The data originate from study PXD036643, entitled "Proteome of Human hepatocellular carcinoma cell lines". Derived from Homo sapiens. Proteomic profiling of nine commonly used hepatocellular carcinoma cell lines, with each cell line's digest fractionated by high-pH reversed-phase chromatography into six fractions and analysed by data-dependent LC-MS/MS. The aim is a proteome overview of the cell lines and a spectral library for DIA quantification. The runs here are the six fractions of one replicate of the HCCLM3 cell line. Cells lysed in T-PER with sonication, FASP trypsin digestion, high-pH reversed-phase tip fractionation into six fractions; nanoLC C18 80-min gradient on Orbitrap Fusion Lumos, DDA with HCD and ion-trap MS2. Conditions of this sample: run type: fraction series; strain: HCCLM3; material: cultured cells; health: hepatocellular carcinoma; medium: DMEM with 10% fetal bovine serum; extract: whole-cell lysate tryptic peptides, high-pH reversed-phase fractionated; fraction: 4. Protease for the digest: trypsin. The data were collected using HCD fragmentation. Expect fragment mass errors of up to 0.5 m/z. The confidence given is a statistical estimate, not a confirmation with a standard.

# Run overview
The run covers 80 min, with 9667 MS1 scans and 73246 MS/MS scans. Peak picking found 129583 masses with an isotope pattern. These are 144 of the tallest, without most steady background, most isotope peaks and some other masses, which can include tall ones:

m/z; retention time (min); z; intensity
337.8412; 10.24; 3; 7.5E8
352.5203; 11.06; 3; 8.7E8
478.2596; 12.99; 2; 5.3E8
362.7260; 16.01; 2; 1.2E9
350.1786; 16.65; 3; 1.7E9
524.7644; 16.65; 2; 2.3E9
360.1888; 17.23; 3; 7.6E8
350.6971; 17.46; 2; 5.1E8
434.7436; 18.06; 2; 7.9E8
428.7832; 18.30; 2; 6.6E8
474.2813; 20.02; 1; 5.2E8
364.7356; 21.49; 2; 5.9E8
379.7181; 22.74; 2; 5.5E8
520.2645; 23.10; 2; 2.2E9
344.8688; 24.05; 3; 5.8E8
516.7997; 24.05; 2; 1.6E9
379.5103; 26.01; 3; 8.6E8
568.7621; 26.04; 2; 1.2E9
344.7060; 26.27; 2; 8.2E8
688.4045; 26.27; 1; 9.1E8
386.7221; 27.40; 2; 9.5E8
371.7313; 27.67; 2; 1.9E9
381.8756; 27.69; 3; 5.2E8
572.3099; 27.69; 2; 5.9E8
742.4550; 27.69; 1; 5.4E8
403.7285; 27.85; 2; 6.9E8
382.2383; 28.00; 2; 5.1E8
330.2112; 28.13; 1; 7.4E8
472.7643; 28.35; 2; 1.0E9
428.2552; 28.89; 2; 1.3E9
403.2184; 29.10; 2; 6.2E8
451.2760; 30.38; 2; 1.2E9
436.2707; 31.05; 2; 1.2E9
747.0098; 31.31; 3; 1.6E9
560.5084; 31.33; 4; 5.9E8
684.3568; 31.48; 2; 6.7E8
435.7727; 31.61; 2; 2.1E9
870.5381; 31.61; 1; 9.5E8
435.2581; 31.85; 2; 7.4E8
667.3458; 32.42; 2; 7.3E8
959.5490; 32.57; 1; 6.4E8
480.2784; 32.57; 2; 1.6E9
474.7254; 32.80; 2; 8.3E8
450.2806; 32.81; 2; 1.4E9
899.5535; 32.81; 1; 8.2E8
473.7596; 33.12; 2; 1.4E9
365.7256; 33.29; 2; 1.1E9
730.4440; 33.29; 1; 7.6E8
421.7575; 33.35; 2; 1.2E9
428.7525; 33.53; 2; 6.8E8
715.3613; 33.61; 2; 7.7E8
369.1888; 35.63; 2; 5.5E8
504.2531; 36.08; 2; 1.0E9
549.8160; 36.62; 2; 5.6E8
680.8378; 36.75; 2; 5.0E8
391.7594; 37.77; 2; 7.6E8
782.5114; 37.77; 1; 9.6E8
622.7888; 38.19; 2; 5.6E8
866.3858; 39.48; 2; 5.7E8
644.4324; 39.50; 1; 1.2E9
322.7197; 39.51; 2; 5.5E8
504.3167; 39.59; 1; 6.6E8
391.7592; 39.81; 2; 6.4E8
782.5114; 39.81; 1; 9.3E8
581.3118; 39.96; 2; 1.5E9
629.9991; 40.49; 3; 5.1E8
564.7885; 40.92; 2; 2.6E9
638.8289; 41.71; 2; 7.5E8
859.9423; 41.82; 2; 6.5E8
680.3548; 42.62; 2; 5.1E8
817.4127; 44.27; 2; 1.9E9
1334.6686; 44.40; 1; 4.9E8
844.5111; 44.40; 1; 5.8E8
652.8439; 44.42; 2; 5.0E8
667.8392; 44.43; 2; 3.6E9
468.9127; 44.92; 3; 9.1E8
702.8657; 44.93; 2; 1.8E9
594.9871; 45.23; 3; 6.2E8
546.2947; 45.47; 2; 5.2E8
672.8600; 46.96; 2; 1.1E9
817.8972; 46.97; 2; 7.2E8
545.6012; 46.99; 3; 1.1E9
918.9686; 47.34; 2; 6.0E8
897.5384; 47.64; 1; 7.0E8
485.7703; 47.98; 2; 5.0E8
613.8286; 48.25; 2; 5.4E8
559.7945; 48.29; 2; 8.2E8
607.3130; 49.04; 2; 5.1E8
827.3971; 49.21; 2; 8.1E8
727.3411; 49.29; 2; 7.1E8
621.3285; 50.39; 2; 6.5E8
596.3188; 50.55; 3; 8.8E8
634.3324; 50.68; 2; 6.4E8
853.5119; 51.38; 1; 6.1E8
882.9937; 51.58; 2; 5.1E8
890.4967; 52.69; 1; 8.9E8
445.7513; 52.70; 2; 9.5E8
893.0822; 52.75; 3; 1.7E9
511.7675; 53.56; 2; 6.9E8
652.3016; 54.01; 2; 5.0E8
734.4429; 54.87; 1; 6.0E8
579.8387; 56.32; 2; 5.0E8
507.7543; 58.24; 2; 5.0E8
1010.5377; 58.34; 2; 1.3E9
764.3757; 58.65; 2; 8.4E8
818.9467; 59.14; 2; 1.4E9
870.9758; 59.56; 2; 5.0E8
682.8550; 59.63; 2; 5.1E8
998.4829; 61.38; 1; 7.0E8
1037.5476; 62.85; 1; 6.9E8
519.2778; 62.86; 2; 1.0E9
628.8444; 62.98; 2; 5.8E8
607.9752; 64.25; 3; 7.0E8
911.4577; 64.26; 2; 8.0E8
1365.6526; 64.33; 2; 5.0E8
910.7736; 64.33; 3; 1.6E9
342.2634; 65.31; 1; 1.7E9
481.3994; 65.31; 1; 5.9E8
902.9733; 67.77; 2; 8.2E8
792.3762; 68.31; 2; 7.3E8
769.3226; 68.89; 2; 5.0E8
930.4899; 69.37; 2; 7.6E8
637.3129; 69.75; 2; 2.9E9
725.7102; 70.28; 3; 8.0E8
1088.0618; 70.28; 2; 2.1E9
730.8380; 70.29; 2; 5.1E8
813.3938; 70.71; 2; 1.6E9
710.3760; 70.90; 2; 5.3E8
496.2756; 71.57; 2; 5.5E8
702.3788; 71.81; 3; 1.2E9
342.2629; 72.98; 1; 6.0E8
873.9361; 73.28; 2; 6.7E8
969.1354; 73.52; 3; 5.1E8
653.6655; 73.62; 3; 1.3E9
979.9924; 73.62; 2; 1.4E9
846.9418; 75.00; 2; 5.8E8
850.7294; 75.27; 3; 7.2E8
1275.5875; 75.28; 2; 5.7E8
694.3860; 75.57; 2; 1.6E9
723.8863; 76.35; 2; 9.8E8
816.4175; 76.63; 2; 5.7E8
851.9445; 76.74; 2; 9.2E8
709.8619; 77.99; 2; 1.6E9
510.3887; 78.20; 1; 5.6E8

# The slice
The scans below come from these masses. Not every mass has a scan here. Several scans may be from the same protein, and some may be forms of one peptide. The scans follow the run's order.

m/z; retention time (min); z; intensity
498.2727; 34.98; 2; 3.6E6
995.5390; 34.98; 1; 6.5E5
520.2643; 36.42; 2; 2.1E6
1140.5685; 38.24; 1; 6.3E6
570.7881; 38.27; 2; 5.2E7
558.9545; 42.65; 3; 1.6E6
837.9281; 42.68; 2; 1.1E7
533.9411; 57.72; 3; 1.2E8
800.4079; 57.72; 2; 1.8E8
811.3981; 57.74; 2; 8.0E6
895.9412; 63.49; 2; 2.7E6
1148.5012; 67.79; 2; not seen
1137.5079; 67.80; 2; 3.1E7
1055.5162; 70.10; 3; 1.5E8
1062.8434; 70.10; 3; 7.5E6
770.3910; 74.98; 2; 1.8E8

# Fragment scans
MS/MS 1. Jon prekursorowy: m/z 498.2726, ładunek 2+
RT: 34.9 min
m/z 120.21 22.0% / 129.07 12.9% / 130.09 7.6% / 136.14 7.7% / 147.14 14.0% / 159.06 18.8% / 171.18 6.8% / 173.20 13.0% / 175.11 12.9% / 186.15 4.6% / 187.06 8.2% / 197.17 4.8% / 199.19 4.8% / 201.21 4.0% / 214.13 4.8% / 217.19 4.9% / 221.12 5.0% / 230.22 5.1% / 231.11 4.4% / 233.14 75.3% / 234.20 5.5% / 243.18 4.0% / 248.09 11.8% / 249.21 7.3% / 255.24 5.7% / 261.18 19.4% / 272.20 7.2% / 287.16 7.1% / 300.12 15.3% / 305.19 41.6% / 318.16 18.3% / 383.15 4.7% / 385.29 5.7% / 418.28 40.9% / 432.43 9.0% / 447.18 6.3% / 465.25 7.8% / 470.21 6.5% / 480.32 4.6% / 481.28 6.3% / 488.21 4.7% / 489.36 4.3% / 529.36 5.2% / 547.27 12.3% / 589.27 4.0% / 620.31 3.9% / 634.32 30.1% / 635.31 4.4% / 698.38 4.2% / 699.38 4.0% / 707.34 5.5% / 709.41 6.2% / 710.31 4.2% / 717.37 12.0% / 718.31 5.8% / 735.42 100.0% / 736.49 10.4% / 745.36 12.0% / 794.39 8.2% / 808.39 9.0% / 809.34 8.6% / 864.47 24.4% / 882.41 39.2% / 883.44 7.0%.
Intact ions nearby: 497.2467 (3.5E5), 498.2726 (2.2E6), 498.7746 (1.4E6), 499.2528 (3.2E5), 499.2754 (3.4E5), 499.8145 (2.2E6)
Rank 1: IFTSEIGTK (prob. 99%)
Source protein: DNA-dependent protein kinase catalytic subunit (PRKDC, P78527)
Fragment assignments:
120.21	immonium F
129.07	y1-H2O
147.14	y1
230.22	y2-H2O
233.14	a2
243.18	b2-H2O
248.09	y2
261.18	b2
287.16	y3-H2O
305.19	y3
318.16	y6^2
418.28	y4
529.36	y5-H2O
547.27	y5
634.32	y6
635.31	y6+i
717.37	y7-H2O
735.42	y7
736.49	y7+i
864.47	y8-H2O
882.41	y8
883.44	y8+i

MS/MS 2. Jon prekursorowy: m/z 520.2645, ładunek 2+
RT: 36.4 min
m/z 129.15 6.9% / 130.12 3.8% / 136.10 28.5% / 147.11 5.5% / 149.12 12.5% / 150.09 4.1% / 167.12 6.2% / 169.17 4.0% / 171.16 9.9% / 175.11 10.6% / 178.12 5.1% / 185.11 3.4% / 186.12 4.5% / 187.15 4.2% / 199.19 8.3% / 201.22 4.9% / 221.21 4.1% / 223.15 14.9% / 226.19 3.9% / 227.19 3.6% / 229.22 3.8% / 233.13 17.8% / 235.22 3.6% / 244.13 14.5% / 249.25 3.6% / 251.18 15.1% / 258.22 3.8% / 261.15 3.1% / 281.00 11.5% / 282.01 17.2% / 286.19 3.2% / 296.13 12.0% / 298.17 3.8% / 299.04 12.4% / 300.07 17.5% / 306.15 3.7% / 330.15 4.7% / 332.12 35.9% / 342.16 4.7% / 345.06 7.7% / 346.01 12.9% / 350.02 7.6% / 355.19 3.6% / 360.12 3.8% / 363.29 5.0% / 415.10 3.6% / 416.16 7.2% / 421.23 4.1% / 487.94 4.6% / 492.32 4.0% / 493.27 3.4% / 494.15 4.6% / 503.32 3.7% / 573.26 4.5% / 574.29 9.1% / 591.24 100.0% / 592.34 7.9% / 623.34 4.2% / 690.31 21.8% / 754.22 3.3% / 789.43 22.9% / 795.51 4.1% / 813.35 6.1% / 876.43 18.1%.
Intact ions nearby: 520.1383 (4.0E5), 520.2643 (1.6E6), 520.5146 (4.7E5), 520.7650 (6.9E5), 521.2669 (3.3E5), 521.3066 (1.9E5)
Rank 1: YSVVPMTSR (prob. 99%)
Source protein: DNA-dependent protein kinase catalytic subunit (PRKDC, P78527)
Fragment assignments:
175.11	y1
223.15	a2
233.13	b2-H2O
244.13	y2-H2O
251.18	b2
296.13	y5^2
332.12	b3-H2O
363.29	y3
421.23	a4
494.15	y4
573.26	y5-H2O
574.29	y5-NH3
591.24	y5
592.34	y5+i
690.31	y6
789.43	y7
876.43	y8

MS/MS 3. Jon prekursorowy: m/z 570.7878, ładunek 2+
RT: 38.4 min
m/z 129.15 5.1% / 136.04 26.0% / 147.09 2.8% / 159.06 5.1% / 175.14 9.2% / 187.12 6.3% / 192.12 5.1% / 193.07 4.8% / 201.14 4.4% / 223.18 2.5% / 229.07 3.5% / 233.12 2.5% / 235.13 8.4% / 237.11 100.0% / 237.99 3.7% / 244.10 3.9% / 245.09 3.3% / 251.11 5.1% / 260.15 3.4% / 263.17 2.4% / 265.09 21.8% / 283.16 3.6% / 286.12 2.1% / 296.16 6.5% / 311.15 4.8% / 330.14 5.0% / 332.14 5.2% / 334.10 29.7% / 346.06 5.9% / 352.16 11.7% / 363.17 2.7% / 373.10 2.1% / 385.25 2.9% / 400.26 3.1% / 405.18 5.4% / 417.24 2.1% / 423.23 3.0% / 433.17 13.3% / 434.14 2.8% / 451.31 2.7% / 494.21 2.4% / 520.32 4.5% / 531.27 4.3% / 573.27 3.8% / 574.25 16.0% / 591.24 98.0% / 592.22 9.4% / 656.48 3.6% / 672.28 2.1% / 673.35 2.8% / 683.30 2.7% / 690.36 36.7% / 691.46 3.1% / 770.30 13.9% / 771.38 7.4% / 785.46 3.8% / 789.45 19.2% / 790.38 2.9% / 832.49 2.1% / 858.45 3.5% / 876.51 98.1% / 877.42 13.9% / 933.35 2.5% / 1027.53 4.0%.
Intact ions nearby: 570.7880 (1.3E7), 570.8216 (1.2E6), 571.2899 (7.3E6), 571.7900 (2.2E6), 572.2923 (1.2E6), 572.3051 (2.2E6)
Relative to scan 2, the neutral mass is about 101.05 Da heavier. The peaks in common include scan 2's y1, y3, y4, y5, y5^2, y6, y7 and y8. Shifted by that mass: that scan's b2 to 352.16 (b3 here).
Rank 1: TYSVVPMTSR (prob. 99%)
Source protein: DNA-dependent protein kinase catalytic subunit (PRKDC, P78527)
Fragment assignments:
136.04	immonium Y
175.14	y1
237.11	a2
244.10	y2-H2O
265.09	b2
296.16	y5^2
334.10	b3-H2O
352.16	b3
363.17	y3
423.23	a4
433.17	b4-H2O
434.14	b4-H2O+i
451.31	b4
494.21	y4
520.32	y9^2
573.27	y5-H2O
574.25	y5-NH3
591.24	y5
592.22	y5+i
672.28	y6-H2O
673.35	y6-NH3
690.36	y6
691.46	y6+i
789.45	y7
790.38	y7+i
858.45	y8-H2O
876.51	y8
877.42	y8+i

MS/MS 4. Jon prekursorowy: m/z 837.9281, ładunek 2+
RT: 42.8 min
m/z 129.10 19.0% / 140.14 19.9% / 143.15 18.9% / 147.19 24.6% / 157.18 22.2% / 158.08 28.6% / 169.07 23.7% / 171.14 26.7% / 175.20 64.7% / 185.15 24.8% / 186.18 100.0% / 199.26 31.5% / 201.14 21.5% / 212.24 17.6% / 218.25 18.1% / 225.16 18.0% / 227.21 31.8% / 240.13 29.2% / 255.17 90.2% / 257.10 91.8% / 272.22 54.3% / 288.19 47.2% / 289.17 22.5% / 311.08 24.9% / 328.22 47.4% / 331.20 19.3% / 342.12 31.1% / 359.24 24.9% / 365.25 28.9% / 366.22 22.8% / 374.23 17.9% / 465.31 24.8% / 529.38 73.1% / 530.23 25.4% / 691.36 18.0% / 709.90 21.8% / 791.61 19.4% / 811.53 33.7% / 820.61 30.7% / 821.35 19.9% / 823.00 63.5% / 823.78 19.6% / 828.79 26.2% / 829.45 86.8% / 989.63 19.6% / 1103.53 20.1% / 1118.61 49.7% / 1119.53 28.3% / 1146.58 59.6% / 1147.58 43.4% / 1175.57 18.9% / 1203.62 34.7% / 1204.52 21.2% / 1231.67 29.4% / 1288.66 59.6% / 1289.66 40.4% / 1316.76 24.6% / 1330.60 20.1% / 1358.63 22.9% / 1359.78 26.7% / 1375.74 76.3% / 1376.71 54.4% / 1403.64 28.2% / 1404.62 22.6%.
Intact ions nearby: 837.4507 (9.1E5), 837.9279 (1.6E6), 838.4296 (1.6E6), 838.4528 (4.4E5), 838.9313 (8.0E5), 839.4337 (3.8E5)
Rank 1: GQAAVQQLQAEGLSPR plus a sodium ion in place of a proton (+21.982 Da), site not determined (prob. 90%)
Source protein: Carbonyl reductase [NADPH] 1 (CBR1, P16152) (or a close relative)
Fragment assignments:
157.18	y1-H2O
158.08	a2 or y1-NH3
169.07	b2-NH3
175.20	y1
186.18	b2
240.13	b3-NH3
255.17	y2-NH3
257.10	b3
272.22	y2
311.08	b4-NH3
328.22	b4
359.24	y3
529.38	y5
530.23	y5+i
709.90	y13^2
828.79	precursor-H2O^2
1103.53	y10-NH3
1146.58	b11
1147.58	b11+i
1203.62	b12
1204.52	b12+i
1231.67	y11-NH3
1316.76	b13
1403.64	b14
1404.62	b14+i

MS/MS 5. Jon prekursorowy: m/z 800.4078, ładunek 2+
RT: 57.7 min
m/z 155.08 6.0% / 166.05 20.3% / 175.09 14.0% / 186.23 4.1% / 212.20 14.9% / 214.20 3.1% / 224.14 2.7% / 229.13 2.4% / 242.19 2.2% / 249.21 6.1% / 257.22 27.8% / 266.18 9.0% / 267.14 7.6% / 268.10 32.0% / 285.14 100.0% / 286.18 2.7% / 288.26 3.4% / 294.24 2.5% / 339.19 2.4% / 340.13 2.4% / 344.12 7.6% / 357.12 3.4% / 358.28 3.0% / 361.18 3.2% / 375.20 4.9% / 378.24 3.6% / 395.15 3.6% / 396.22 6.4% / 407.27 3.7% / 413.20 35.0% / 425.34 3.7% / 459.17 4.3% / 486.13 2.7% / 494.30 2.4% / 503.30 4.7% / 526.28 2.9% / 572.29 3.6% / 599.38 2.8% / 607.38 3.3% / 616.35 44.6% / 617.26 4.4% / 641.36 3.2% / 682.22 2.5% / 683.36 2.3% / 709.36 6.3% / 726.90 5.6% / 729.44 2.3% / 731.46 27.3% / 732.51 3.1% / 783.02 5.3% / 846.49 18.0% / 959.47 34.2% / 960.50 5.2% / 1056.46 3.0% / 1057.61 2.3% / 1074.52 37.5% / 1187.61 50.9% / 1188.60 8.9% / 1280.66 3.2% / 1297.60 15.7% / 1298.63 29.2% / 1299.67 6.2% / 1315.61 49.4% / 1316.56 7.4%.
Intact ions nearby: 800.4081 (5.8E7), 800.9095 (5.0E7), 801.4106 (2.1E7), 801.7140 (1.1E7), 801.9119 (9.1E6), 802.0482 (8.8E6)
Rank 1: FHQLDIDDLQSIR (prob. 99%)
Source protein: Carbonyl reductase [NADPH] 1 (CBR1, P16152) (or a close relative)
Fragment assignments:
175.09	y1
257.22	a2
285.14	b2
288.26	y2
375.20	y3
395.15	b3-H2O
396.22	b3-NH3
413.20	b3
503.30	y4
526.28	b4
599.38	y5-NH3
616.35	y5
617.26	y5+i
641.36	b5
726.90	y12^2
731.46	y6
732.51	y6+i
846.49	y7
959.47	y8
960.50	y8+i
1056.46	y9-H2O
1057.61	y9-H2O+i
1074.52	y9
1187.61	y10
1188.60	y10+i
1297.60	y11-H2O
1298.63	y11-NH3
1299.67	y11-NH3+i
1315.61	y11
1316.56	y11+i

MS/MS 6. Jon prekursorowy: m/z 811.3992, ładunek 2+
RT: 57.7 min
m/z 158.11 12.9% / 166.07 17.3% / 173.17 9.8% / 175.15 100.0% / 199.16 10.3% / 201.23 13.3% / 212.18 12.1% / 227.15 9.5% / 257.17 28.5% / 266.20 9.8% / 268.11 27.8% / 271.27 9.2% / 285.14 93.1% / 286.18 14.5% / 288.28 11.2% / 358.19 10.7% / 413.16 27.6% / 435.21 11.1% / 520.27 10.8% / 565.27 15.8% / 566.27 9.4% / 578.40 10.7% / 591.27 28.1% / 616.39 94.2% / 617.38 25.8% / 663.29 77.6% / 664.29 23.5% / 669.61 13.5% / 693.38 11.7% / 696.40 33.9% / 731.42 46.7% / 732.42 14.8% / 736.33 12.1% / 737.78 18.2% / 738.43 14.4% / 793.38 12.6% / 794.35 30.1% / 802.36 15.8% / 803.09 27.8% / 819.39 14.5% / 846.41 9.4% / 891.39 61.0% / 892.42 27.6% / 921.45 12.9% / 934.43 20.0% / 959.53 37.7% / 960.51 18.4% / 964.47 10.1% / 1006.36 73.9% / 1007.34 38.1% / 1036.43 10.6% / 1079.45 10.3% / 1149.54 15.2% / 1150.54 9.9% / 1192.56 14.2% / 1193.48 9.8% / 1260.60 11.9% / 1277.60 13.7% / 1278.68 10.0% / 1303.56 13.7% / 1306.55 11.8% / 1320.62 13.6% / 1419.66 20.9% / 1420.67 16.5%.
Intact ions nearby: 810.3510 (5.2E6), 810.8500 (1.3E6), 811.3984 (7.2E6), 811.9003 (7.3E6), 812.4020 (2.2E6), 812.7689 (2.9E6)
Compared with scan 5, the neutral mass is about 21.98 Da heavier. The peaks in common include that scan's b2, b3, y1, y2, y5, y6, y7 and y8. Shifted by that mass, divided by the ion's charge: that scan's b5 to 663.29, y12^2 to 737.78.
Rank 1: FHQLDIDDLQSIR + a sodium ion in place of a proton (+21.982 Da) (site open) (prob. 90%)
Source protein: Carbonyl reductase [NADPH] 1 (CBR1, P16152) (or a close relative)
Fragment assignments:
158.11	y1-NH3
175.15	y1
257.17	a2
271.27	y2-NH3
285.14	b2
288.28	y2
358.19	y3-NH3
413.16	b3
616.39	y5
617.38	y5+i
663.29	b5
664.29	b5+i
669.61	y11^2
731.42	y6
732.42	y6+i
737.78	y12^2
802.36	precursor-H2O^2
846.41	y7
891.39	b7
892.42	b7+i
959.53	y8
960.51	y8+i
1006.36	b8
1007.34	b8+i
1192.56	y10-NH3
1193.48	y10-NH3+i
1320.62	y11-NH3
1419.66	a12

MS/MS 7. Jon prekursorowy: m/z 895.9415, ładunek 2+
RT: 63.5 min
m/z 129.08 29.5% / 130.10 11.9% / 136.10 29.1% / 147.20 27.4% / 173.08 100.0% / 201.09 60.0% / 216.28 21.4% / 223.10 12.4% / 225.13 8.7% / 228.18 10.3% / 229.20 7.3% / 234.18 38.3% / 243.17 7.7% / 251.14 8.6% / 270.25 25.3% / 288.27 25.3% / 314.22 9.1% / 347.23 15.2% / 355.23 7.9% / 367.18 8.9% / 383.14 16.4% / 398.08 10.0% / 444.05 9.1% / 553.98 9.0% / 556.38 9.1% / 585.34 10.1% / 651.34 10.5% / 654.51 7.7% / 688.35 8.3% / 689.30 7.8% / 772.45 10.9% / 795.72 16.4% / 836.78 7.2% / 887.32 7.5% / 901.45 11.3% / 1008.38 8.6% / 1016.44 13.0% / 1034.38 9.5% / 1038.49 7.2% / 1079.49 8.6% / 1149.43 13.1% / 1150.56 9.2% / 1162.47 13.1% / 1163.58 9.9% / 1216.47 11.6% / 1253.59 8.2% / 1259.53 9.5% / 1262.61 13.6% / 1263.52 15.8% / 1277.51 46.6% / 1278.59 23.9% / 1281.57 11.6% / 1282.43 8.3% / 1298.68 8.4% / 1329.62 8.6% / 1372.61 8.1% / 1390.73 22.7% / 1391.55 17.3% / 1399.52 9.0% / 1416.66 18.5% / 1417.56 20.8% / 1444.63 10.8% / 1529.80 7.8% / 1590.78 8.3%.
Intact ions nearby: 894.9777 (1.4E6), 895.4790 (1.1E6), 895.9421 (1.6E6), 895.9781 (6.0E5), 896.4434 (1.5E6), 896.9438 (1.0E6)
Rank 1: TVSLLDENNVSSYLSK with a sodium ion in place of a proton (+21.982 Da); the site is not settled (prob. 90%)
Source protein: DNA-dependent protein kinase catalytic subunit (PRKDC, P78527)
Fragment assignments:
129.08	y1-H2O
136.10	immonium Y
147.20	y1
173.08	a2
201.09	b2
234.18	y2
270.25	b3-H2O
288.27	b3
347.23	y3
383.14	b4-H2O
1008.38	b9
1162.47	y10
1163.58	y10+i
1253.59	a12
1259.53	y11-H2O
1263.52	b12-H2O
1277.51	y11
1278.59	y11+i
1281.57	b12
1282.43	b12+i
1372.61	y12-H2O
1390.73	y12
1391.55	y12+i
1416.66	a13
1444.63	b13
1529.80	a14
1590.78	y14

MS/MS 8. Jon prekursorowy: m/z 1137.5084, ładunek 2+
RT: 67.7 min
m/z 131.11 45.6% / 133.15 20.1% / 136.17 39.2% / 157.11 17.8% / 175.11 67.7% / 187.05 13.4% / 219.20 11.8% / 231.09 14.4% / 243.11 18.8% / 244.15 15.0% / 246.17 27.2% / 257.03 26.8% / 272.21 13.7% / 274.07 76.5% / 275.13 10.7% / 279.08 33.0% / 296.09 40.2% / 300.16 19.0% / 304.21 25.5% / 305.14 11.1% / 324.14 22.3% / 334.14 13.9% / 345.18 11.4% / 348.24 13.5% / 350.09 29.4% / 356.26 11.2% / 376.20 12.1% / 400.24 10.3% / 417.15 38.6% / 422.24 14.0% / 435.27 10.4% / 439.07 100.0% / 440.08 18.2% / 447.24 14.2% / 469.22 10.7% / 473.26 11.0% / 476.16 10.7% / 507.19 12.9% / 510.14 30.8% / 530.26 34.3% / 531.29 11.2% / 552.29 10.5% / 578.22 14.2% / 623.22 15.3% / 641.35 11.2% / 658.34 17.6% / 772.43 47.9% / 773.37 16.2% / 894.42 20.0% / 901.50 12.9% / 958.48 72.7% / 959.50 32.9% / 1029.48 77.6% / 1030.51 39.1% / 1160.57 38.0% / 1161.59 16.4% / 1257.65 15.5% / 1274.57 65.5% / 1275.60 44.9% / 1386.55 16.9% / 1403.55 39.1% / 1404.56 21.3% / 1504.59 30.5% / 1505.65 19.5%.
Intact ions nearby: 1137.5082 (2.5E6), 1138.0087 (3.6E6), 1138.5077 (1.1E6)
Rank 1: LC[+57.0215]YDAFTENMAGENQLLER (prob. 99%)
Source protein: DNA-dependent protein kinase catalytic subunit (PRKDC, P78527)
Fragment assignments:
136.17	immonium Y
157.11	y1-H2O
175.11	y1
246.17	a2
274.07	b2
304.21	y2
400.24	y3-NH3
417.15	y3
530.26	y4
531.29	y4+i
552.29	b4
623.22	b5
641.35	y5-NH3
658.34	y5
772.43	y6
773.37	y6+i
901.50	y7
958.48	y8
959.50	y8+i
1029.48	y9
1030.51	y9+i
1160.57	y10
1161.59	y10+i
1274.57	y11
1275.60	y11+i
1386.55	y12-NH3
1403.55	y12
1404.56	y12+i
1504.59	y13
1505.65	y13+i

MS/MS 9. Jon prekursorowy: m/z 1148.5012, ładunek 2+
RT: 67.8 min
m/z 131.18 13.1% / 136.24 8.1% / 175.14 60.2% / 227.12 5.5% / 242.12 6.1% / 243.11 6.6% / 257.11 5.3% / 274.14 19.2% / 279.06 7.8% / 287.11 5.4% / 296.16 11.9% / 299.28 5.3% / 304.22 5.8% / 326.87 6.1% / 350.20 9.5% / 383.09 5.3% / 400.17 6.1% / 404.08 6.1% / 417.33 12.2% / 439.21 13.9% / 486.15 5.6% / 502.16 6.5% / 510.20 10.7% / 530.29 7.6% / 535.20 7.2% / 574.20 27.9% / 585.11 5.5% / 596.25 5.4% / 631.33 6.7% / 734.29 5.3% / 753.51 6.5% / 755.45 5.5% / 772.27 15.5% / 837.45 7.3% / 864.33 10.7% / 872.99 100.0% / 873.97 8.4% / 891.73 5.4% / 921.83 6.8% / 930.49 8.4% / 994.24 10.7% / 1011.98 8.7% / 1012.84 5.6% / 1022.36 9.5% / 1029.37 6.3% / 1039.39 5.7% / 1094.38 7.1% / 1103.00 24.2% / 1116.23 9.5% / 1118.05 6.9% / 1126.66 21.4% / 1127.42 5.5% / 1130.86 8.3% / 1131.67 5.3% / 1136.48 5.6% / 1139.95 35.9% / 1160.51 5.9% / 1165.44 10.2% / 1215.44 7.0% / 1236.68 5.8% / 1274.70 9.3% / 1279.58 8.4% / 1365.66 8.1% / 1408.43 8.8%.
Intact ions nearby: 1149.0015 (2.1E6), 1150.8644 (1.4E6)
Against scan 8, this peptide measures about 21.99 Da heavier. The peaks in common include scan 8's b2, y1, y2, y3, y4, y6, y10 and y11. Shifted by that mass: scan 8's b4 to 574.20.
Rank 1: LC[+57.0215]YDAFTENMAGENQLLER plus a sodium ion in place of a proton (+21.982 Da), site not determined (prob. 90%)
Source protein: DNA-dependent protein kinase catalytic subunit (PRKDC, P78527)
Fragment assignments:
136.24	immonium Y
175.14	y1
257.11	b2-NH3
274.14	b2
287.11	y2-NH3
304.22	y2
400.17	y3-NH3
417.33	y3
530.29	y4
574.20	b4
755.45	y6-NH3
772.27	y6
930.49	y16^2
1011.98	y17^2
1022.36	b8
1136.48	b9
1139.95	precursor-H2O^2
1160.51	y10
1274.70	y11

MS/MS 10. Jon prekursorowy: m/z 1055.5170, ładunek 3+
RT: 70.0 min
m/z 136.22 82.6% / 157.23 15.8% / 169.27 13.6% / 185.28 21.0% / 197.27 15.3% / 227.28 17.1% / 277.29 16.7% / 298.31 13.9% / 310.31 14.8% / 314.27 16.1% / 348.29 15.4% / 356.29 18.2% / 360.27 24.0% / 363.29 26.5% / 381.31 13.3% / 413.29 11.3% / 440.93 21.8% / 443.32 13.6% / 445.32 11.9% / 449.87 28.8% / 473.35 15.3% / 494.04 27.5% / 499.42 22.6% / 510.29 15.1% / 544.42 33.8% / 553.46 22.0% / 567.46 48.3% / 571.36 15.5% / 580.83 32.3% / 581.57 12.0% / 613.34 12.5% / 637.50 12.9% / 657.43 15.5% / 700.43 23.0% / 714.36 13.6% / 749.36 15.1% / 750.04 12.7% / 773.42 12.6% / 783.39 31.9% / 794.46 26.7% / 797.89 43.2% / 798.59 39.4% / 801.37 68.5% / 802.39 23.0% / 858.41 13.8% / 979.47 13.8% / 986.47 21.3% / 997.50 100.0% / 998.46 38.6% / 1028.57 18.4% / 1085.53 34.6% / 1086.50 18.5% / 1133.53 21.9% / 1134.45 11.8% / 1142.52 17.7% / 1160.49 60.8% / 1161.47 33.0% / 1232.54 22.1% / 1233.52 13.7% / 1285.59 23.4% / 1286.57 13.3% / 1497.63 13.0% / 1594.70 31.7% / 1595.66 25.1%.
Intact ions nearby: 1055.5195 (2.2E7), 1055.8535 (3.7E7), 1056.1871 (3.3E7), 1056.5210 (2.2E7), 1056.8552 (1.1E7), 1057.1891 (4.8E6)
Rank 1: SPEEGAETPVYLALLPPDAEGPHGQFVSEK (prob. 98%)
Source protein: Carbonyl reductase [NADPH] 1 (CBR1, P16152)
Fragment assignments:
136.22	immonium Y
157.23	a2
185.28	b2
314.27	b3
363.29	y3
443.32	b4
445.32	y4-NH3
449.87	b9^2
499.42	b10^2
571.36	b6
580.83	b11^2
637.50	b12^2
700.43	b7
749.36	y14^2
773.42	a8
783.39	b8-H2O
794.46	y7
797.89	y15^2
801.37	b8
802.39	b8+i
979.47	b10-H2O
997.50	b10
998.46	b10+i
1028.57	y9
1085.53	y10
1086.50	y10+i
1142.52	b11-H2O
1160.49	b11
1161.47	b11+i
1285.59	y12
1286.57	y12+i
1497.63	y14
1594.70	y15
1595.66	y15+i

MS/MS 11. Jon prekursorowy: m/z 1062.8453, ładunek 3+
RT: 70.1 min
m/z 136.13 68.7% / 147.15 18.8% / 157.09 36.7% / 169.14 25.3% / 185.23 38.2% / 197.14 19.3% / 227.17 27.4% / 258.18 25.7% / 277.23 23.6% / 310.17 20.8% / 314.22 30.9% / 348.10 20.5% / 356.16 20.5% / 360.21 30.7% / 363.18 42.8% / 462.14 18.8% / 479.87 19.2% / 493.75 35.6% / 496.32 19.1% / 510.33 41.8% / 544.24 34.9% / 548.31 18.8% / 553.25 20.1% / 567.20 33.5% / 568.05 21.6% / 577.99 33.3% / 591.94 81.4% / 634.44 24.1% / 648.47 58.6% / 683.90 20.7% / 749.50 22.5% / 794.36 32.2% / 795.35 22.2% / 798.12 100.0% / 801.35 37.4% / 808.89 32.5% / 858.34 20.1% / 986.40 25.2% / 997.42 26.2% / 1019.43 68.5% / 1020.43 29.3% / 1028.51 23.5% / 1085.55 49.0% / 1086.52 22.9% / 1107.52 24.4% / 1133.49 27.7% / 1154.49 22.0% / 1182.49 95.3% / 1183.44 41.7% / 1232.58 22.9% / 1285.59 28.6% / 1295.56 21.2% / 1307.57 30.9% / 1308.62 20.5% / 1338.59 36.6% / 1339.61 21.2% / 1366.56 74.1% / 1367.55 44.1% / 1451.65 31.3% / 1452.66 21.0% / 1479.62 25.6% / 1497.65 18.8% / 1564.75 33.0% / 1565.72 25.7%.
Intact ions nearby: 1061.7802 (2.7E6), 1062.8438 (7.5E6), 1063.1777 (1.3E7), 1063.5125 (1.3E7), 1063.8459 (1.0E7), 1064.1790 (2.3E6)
Compared with scan 10, this peptide measures about 21.98 Da heavier. Recurring here: scan 10's y3, y7, y9, y10, y12, y14, y14^2 and y15^2. Moved by the same mass, divided by the ion's charge: scan 10's b10 to 1019.43, b10^2 to 510.33, b11 to 1182.49, b11^2 to 591.94, b12^2 to 648.47.
Rank 1: SPEEGAETPVYLALLPPDAEGPHGQFVSEK + a sodium ion in place of a proton (+21.982 Da) (site open) (prob. 90%)
Source protein: Carbonyl reductase [NADPH] 1 (CBR1, P16152)
Fragment assignments:
136.13	immonium Y
147.15	y1
157.09	a2
185.23	b2
258.18	y2-H2O
314.22	b3
363.18	y3
462.14	y4
510.33	b10^2
553.25	b6-H2O
591.94	b11^2
648.47	b12^2
683.90	b13^2
749.50	y14^2
794.36	y7
798.12	y15^2
1019.43	b10
1020.43	b10+i
1028.51	y9
1085.55	y10
1086.52	y10+i
1154.49	a11
1182.49	b11
1183.44	b11+i
1285.59	y12
1295.56	b12
1366.56	b13
1367.55	b13+i
1479.62	b14
1497.65	y14

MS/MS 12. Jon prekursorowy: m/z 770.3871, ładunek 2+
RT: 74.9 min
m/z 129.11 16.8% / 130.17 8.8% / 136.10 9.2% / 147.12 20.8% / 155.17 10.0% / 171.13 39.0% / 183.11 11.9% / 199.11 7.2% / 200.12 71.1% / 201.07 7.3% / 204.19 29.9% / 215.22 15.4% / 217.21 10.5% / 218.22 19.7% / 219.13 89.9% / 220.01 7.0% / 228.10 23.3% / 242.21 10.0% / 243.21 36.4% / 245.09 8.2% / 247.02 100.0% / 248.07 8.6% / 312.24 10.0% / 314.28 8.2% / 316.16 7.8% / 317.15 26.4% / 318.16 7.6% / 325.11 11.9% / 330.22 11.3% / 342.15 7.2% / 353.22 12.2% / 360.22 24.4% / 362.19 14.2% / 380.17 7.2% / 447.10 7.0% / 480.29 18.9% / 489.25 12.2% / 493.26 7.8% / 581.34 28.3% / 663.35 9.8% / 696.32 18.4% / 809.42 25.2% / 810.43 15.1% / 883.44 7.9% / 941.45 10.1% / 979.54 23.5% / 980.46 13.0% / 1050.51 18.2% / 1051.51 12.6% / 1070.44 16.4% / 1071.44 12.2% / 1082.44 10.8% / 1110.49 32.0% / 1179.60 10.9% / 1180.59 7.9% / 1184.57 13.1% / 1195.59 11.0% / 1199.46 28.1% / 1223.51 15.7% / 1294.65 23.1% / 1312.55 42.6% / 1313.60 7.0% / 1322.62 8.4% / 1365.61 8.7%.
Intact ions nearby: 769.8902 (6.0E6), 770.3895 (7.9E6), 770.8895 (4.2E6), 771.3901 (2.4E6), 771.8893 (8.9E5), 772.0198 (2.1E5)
Rank 1: NILEESLC[+57.0215]ELVAK and a sodium ion in place of a proton (+21.982 Da), position not fixed by the fragments (prob. 90%) / DMLEAGILDTYLGK as its M+1 isotope (prob. 5%)
The evidence is split between these peptides.
Source protein: DNA-dependent protein kinase catalytic subunit (PRKDC, P78527)
Fragment assignments for the leading candidate:
129.11	y1-H2O
147.12	y1
200.12	a2
218.22	y2
228.10	b2
317.15	y3
581.34	y5 or b5-H2O
941.45	y8
1070.44	y9
1071.44	y9+i
1082.44	a9
1110.49	b9
1199.46	y10
1223.51	b10
1294.65	y11-H2O or a11
1312.55	y11
1313.60	y11+i
1322.62	b11
1365.61	a12

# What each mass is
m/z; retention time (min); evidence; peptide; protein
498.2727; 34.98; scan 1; IFTSEIGTK; PRKDC
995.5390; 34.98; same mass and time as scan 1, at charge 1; IFTSEIGTK; PRKDC
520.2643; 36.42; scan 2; YSVVPMTSR; PRKDC
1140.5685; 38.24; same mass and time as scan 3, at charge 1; TYSVVPMTSR; PRKDC
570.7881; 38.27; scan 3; TYSVVPMTSR; PRKDC
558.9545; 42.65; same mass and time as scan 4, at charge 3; GQAAVQQLQAEGLSPR + a sodium ion in place of a proton (+21.982 Da) (site open); CBR1 (or a close relative)
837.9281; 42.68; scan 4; GQAAVQQLQAEGLSPR, carrying a sodium ion in place of a proton (+21.982 Da) at an undetermined site; CBR1 (or a close relative)
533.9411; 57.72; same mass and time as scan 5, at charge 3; FHQLDIDDLQSIR; CBR1 (or a close relative)
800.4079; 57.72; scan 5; FHQLDIDDLQSIR; CBR1 (or a close relative)
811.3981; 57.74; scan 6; FHQLDIDDLQSIR with a sodium ion in place of a proton (+21.982 Da) (unlocalised); CBR1 (or a close relative)
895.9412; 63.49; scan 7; TVSLLDENNVSSYLSK + a sodium ion in place of a proton (+21.982 Da) (site open); PRKDC
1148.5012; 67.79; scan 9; LC[+57.0215]YDAFTENMAGENQLLER, carrying a sodium ion in place of a proton (+21.982 Da) at an undetermined site; PRKDC
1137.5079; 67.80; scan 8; LC[+57.0215]YDAFTENMAGENQLLER; PRKDC
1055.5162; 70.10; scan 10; SPEEGAETPVYLALLPPDAEGPHGQFVSEK; CBR1
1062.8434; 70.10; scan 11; SPEEGAETPVYLALLPPDAEGPHGQFVSEK with a sodium ion in place of a proton (+21.982 Da); the site is not settled; CBR1
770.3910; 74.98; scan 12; NILEESLC[+57.0215]ELVAK with a sodium ion in place of a proton (+21.982 Da); the site is not settled; PRKDC

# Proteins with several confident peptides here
- Scans 1, 2, 3, 7, 8, 9 and 12: 6 peptides of DNA-dependent protein kinase catalytic subunit (PRKDC, P78527). These scans cover residues 1918-1936, 2335-2347, 2942-2950, 3303-3318 and 3790-3799 of its 4128 residues.
- Scans 4, 5, 6, 10 and 11: 3 peptides of Carbonyl reductase [NADPH] 1 (CBR1, P16152). These scans cover residues 43-71 and 243-272 of its 277 residues. 2 of the peptides could also come from a close relative.